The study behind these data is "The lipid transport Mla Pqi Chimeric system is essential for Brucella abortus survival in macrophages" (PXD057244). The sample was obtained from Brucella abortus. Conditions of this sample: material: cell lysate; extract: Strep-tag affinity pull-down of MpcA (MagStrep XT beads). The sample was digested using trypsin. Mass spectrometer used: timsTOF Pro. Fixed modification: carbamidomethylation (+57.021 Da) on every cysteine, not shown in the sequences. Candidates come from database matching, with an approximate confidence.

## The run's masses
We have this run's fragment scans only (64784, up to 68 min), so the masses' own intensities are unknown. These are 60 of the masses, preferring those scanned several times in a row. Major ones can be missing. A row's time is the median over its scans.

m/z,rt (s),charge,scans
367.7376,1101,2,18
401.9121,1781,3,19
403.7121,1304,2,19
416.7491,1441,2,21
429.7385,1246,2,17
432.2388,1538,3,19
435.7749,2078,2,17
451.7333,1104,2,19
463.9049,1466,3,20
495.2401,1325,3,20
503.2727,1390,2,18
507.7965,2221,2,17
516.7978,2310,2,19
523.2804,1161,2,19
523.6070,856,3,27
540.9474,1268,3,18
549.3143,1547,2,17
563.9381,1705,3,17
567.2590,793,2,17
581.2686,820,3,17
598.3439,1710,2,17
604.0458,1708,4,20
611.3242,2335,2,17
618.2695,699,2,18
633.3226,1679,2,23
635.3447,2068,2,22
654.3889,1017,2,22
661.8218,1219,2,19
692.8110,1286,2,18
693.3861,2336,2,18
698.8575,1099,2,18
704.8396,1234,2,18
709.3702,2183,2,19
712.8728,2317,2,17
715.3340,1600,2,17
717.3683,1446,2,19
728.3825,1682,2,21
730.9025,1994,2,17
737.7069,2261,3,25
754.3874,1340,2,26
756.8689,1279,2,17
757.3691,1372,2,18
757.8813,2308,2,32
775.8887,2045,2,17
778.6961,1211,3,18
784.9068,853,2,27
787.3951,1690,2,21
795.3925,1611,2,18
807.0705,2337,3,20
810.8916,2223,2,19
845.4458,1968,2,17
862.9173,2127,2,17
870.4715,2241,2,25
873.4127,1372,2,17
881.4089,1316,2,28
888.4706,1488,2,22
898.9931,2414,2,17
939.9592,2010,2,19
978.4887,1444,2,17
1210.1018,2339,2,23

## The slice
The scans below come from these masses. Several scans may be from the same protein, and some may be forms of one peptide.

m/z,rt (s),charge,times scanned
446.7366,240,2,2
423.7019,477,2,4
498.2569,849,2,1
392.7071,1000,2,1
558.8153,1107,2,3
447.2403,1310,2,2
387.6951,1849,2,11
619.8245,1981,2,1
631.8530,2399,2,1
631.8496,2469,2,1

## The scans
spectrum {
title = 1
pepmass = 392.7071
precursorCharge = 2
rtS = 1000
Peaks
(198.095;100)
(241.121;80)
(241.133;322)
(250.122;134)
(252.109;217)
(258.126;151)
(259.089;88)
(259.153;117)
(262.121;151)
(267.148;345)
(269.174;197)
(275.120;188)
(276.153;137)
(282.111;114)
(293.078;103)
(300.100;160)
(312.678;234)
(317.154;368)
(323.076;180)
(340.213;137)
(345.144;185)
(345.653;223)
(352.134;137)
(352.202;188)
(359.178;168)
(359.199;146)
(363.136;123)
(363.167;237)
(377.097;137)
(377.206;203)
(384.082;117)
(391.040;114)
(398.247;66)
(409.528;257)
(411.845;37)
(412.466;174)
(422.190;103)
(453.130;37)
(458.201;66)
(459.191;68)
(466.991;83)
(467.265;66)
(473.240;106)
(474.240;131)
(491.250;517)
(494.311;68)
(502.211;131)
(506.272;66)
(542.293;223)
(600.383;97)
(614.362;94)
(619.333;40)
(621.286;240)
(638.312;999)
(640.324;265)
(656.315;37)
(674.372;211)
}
Proposed sequence: unidentified

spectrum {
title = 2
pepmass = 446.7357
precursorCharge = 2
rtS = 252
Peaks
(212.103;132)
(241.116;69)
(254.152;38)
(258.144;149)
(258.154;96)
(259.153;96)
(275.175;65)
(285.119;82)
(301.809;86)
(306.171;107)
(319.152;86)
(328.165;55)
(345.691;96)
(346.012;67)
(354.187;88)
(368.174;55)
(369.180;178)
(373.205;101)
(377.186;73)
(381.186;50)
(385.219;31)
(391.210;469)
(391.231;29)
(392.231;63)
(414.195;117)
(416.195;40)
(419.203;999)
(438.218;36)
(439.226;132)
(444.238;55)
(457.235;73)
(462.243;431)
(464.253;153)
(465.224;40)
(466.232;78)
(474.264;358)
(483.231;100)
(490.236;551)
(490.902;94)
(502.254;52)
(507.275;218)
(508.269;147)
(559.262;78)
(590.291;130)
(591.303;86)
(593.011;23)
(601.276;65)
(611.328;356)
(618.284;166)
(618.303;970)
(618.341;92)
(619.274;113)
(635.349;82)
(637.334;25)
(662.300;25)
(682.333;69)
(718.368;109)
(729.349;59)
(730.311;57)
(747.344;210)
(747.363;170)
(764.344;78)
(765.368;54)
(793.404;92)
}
Proposed sequence: no confident match

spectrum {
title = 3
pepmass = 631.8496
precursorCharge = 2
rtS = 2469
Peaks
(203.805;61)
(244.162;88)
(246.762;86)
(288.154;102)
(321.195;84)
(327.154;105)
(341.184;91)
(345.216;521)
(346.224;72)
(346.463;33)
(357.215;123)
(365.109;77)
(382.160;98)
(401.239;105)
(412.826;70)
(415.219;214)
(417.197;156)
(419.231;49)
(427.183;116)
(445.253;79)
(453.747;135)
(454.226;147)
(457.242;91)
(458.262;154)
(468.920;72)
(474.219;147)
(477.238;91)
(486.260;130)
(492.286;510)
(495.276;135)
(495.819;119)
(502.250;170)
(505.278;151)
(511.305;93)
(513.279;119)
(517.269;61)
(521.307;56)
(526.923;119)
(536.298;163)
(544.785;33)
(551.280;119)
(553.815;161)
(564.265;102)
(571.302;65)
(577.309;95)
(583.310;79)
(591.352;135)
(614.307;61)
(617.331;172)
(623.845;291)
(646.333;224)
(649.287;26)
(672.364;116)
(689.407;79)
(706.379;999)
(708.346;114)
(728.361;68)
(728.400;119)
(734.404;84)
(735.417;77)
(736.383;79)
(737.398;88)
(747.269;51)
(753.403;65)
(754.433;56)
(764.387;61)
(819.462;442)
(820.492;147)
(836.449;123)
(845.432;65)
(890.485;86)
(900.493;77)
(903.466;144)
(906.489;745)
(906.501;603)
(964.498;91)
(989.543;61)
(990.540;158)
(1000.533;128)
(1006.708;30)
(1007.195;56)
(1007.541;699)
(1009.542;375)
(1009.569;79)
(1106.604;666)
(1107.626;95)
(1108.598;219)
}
Proposed sequence: GVVTSLDVFTPK
Est. probability: 90%
Source protein: tRNA (cytidine/uridine-2'-O-)-methyltransferase TrmJ (trmJ, Q57CU5)
What each peak is: 244.16 (y2); 288.15 (internal VTS); 345.22 (y3); 357.22 (b4); 401.24 (internal VTSL); 415.22 (internal SLDV); 417.20 (internal TSLD); 453.75 (y8++); 492.29 (y4); 495.28 (y9-H2O++); 553.82 (y10++); 591.35 (y5); 672.36 (b7); 706.38 (y6); 753.40 (b8-H2O); 819.46 (y7); 900.49 (b9-H2O); 906.49 (y8); 989.54 (y9-H2O); 1007.54 (y9); 1106.60 (y10)

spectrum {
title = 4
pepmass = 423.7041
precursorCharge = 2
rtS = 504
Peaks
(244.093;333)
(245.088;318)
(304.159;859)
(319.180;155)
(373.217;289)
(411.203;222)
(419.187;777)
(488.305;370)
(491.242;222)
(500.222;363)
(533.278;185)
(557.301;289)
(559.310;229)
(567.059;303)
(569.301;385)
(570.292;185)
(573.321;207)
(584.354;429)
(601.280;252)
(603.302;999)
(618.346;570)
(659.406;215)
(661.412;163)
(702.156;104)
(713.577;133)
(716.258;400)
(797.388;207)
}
Proposed sequence: no reliable match

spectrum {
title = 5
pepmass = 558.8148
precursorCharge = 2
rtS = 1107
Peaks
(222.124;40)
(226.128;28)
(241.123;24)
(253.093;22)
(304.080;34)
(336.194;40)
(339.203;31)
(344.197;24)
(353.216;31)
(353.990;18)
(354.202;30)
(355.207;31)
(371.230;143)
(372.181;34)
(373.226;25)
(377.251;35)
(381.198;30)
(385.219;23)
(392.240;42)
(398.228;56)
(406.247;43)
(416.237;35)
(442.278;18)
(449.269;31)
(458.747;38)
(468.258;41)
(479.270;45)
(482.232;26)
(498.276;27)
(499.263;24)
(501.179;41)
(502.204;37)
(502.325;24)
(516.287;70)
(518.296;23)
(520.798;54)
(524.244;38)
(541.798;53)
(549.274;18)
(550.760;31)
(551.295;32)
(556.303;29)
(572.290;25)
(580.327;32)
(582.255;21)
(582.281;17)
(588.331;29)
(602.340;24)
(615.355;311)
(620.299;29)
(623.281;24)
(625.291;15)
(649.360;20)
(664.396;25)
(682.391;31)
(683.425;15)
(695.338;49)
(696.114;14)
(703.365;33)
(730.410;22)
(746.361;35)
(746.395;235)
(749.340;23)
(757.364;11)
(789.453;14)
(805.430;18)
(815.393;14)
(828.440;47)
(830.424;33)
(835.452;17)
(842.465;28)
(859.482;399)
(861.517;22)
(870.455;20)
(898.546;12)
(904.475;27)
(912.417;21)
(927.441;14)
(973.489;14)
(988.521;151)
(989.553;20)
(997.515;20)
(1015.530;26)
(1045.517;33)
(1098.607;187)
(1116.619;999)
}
Proposed sequence: KEIMVNNLR
Est. probability: 99%
Source protein: tRNA (cytidine/uridine-2'-O-)-methyltransferase TrmJ (trmJ, Q57CU5)
What each peak is: 344.20 (internal IMV); 353.22 (b3-H2O); 354.20 (b3-NH3); 371.23 (b3); 385.22 (y3-NH3); 498.28 (y4-H2O); 499.26 (y4-NH3); 516.29 (y4); 615.36 (y5); 746.40 (y6); 859.48 (y7); 988.52 (y8); 1116.62 (parent)

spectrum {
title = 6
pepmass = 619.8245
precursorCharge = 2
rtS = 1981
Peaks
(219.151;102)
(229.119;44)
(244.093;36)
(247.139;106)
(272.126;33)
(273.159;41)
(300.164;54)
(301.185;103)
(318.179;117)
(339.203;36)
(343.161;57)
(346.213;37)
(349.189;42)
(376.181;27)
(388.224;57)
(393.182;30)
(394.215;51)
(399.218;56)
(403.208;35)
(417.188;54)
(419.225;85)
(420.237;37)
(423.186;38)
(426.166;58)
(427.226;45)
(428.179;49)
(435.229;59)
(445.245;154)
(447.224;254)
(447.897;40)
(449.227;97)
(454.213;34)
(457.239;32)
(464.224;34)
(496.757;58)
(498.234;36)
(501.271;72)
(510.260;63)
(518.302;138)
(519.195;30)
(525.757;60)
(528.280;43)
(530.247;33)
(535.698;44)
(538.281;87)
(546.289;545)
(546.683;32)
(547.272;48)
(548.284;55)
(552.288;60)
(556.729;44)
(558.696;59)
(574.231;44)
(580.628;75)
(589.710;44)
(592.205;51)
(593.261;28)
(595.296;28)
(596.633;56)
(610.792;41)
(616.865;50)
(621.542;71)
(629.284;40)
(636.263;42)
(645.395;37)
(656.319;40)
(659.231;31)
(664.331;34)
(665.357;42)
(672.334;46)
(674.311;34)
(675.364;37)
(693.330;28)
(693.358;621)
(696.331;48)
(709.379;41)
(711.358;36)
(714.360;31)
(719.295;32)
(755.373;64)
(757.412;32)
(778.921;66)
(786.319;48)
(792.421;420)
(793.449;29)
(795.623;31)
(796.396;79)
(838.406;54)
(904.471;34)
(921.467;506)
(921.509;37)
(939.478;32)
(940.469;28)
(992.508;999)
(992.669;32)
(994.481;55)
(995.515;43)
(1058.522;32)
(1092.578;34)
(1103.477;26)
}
Proposed sequence: LGFEMAKSLDK
Est. probability: 60%
Source protein: MutT/nudix family protein (BruAb1_1485, Q57C21), if the peptide is right
What each peak is: 318.18 (b3); 419.23 (a4); 447.22 (b4); 792.42 (y7); 921.47 (y8)

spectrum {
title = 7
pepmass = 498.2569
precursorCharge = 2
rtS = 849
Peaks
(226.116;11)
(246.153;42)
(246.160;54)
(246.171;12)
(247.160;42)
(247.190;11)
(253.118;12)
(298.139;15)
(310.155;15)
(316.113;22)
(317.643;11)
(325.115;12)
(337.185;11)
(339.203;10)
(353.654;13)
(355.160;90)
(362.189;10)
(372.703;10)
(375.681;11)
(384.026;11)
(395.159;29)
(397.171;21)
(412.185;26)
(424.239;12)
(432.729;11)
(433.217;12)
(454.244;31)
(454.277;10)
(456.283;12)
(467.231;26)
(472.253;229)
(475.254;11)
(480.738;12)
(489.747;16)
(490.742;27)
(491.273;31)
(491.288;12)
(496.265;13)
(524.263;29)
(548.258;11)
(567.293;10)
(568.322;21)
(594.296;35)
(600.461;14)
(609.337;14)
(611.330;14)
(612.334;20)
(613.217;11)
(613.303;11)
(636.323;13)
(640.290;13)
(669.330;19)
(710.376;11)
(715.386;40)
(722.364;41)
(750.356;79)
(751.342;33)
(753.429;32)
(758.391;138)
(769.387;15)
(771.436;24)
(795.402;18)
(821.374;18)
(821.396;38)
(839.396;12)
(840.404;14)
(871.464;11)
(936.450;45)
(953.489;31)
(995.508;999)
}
Proposed sequence: GYFRPEAR
Est. probability: 75%
Source protein: tRNA (cytidine/uridine-2'-O-)-methyltransferase TrmJ (trmJ, Q57CU5), if the peptide is right
What each peak is: 246.15 (y2); 298.14 (internal PEA); 375.68 (b6++); 454.24 (y4-H2O); 472.25 (y4); 489.75 (parent-NH3++); 496.27 (a4); 524.26 (b4); 611.33 (y5-NH3); 722.36 (a6); 750.36 (b6); 758.39 (y6-NH3); 821.40 (b7); 995.51 (parent)

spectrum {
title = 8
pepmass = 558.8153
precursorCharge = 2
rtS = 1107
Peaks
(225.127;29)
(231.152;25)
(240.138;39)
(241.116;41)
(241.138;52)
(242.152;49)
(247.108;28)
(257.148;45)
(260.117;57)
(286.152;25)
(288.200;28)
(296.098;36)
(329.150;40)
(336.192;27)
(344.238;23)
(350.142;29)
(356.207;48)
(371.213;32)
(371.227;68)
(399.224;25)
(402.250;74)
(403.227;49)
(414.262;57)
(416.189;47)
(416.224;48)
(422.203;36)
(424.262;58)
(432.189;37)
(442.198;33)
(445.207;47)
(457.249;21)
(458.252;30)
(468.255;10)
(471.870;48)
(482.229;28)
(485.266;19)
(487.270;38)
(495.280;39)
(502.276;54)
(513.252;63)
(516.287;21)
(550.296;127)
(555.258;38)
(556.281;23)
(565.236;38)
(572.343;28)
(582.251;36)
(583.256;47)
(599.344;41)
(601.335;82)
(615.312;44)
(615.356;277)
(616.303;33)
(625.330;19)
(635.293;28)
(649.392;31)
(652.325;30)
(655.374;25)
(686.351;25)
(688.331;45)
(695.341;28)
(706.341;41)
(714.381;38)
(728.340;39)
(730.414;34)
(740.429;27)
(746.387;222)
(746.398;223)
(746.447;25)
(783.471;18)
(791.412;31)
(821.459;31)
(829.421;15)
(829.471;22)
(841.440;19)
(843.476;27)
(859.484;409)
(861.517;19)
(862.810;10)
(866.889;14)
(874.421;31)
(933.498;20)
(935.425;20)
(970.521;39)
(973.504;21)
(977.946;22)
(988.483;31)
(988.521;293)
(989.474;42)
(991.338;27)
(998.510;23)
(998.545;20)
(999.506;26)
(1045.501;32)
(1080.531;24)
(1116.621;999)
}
Same precursor as scan 5 and at about the same time. Recurring here: scan 5's b3, y4, y5, y6, y7 and y8.
Proposed sequence: KEIMVNNLR
Est. probability: 99%
Source protein: tRNA (cytidine/uridine-2'-O-)-methyltransferase TrmJ (trmJ, Q57CU5)
What each peak is: 241.12 (b2-NH3); 288.20 (y2); 371.23 (b3); 402.25 (y3); 516.29 (y4); 550.30 (parent-NH3++); 601.34 (b5); 615.36 (y5); 746.40 (y6); 829.42 (b7); 859.48 (y7); 970.52 (y8-H2O); 988.52 (y8); 1116.62 (parent)

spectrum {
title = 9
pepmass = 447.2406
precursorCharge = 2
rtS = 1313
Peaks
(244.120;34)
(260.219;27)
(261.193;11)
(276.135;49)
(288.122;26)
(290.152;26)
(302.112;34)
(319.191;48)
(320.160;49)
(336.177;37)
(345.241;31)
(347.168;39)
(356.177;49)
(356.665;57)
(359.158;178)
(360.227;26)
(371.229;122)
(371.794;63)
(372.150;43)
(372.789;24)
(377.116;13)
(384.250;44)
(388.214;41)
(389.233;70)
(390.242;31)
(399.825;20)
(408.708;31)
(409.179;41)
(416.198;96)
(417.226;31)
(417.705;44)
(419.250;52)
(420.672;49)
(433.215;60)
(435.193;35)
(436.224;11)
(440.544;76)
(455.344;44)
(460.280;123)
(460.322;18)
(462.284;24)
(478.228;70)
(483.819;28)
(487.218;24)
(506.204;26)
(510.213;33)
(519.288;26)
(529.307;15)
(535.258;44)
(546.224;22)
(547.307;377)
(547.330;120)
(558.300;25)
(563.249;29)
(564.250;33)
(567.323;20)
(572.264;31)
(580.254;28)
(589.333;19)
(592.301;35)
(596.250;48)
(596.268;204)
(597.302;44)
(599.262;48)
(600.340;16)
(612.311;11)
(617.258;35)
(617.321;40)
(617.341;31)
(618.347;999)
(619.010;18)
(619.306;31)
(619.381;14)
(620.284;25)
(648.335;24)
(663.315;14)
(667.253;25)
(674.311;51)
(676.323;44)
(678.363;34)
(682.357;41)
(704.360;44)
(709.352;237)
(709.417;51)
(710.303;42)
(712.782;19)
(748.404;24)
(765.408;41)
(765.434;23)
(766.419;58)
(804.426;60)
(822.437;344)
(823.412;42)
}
Proposed sequence: AGFASAELK
Est. probability: 99%
Source protein: tRNA (cytidine/uridine-2'-O-)-methyltransferase TrmJ (trmJ, Q57CU5)
What each peak is: 276.14 (b3); 347.17 (b4); 359.16 (internal ASAE); 371.23 (y3-H2O); 389.23 (y3); 416.20 (b5-H2O); 460.28 (y4); 529.31 (y5-H2O); 547.31 (y5); 600.34 (y6-H2O); 618.35 (y6); 765.41 (y7); 804.43 (y8-H2O); 822.44 (y8)

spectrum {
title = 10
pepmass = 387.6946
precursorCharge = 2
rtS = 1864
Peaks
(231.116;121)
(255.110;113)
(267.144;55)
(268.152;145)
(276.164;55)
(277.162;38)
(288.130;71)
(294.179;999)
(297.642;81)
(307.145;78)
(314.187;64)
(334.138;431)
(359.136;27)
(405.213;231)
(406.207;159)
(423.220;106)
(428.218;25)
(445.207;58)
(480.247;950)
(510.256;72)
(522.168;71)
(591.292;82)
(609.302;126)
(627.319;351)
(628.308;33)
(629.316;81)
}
Proposed sequence: none found

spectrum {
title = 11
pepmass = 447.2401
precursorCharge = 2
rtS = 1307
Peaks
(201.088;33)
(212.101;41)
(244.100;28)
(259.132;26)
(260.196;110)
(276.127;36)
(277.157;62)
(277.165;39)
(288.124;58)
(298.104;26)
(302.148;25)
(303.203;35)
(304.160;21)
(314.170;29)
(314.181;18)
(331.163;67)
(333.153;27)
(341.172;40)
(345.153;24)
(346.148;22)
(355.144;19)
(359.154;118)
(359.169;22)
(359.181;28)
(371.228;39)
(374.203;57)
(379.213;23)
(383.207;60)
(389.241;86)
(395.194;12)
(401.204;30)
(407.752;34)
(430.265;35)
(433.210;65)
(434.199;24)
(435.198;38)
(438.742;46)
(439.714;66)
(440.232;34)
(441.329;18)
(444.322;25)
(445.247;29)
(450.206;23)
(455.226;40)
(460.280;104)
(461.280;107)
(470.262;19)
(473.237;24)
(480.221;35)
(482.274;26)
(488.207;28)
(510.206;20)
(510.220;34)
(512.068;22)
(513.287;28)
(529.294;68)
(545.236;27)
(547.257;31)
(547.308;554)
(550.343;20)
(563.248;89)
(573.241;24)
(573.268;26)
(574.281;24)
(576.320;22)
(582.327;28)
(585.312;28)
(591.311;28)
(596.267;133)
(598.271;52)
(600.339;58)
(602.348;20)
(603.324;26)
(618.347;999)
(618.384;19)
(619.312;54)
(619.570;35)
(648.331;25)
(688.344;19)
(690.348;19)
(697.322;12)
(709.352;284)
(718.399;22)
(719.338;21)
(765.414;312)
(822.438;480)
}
The same precursor as scan 9 and at about the same time. Recurring here: that scan's y3, y4, y5, y6, y7 and y8.
Proposed sequence: AGFASAELK
Est. probability: 99%
Source protein: tRNA (cytidine/uridine-2'-O-)-methyltransferase TrmJ (trmJ, Q57CU5)
What each peak is: 201.09 (internal AE); 260.20 (y2); 314.17 (internal AEL); 359.15 (internal ASAE); 371.23 (y3-H2O); 374.20 (y7-H2O++); 383.21 (y7++); 389.24 (y3); 401.20 (internal SAEL); 434.20 (b5); 460.28 (y4); 529.29 (y5-H2O); 547.31 (y5); 600.34 (y6-H2O); 618.35 (y6); 765.41 (y7); 822.44 (y8)

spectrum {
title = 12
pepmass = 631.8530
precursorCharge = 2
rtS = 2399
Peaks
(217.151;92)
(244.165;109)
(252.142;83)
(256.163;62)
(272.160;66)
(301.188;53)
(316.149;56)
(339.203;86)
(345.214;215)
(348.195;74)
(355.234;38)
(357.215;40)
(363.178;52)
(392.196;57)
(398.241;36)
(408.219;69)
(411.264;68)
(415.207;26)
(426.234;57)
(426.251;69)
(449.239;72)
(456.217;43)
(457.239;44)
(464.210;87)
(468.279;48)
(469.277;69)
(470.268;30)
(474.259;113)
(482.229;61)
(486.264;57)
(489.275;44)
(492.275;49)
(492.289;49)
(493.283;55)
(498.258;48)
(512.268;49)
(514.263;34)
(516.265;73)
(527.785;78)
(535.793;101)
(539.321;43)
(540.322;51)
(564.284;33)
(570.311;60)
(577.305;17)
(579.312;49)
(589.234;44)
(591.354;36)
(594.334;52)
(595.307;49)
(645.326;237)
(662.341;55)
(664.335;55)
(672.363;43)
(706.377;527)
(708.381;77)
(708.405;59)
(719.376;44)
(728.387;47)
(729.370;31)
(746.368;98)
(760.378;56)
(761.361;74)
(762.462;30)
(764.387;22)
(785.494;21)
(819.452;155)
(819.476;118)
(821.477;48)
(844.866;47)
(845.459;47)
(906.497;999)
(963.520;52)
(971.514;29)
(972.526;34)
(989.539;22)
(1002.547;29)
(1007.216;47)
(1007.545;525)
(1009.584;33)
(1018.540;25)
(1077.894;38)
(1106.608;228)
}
The same precursor as scan 3. Recurring here: scan 3's y3, y4, y5, y6, y7, y8, y9 and y10.
Proposed sequence: GVVTSLDVFTPK
Est. probability: 99%
Source protein: tRNA (cytidine/uridine-2'-O-)-methyltransferase TrmJ (trmJ, Q57CU5)
What each peak is: 244.17 (y2); 256.16 (b3); 316.15 (internal SLD); 339.20 (b4-H2O); 345.21 (y3); 348.20 (internal VFT); 357.22 (b4); 426.23 (b5-H2O); 492.29 (y4); 539.32 (b6-H2O); 591.35 (y5); 594.33 (y11-H2O++); 672.36 (b7); 706.38 (y6); 819.45 (y7); 906.50 (y8); 989.54 (y9-H2O); 1007.55 (y9); 1106.61 (y10)

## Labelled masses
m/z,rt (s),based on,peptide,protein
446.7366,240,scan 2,not assigned,-
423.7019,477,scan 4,not assigned,-
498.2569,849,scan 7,GYFRPEAR (uncertain),"trmJ, if the peptide is right"
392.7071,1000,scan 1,not assigned,-
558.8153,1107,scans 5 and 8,KEIMVNNLR,trmJ
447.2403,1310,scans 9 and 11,AGFASAELK,trmJ
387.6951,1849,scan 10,not assigned,-
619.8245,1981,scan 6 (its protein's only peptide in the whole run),LGFEMAKSLDK (uncertain),"MutT/nudix family protein (Q57C21), if the peptide is right (rests on one peptide)"
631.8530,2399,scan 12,GVVTSLDVFTPK,trmJ
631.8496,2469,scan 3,GVVTSLDVFTPK,trmJ

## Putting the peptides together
- Scans 3, 5, 8, 9, 11 and 12: 3 peptides of tRNA (cytidine/uridine-2'-O-)-methyltransferase TrmJ (trmJ, Q57CU5). These scans cover residues 217-225, 231-239 and 243-254 of its 276 residues. Scan 7 may belong here too.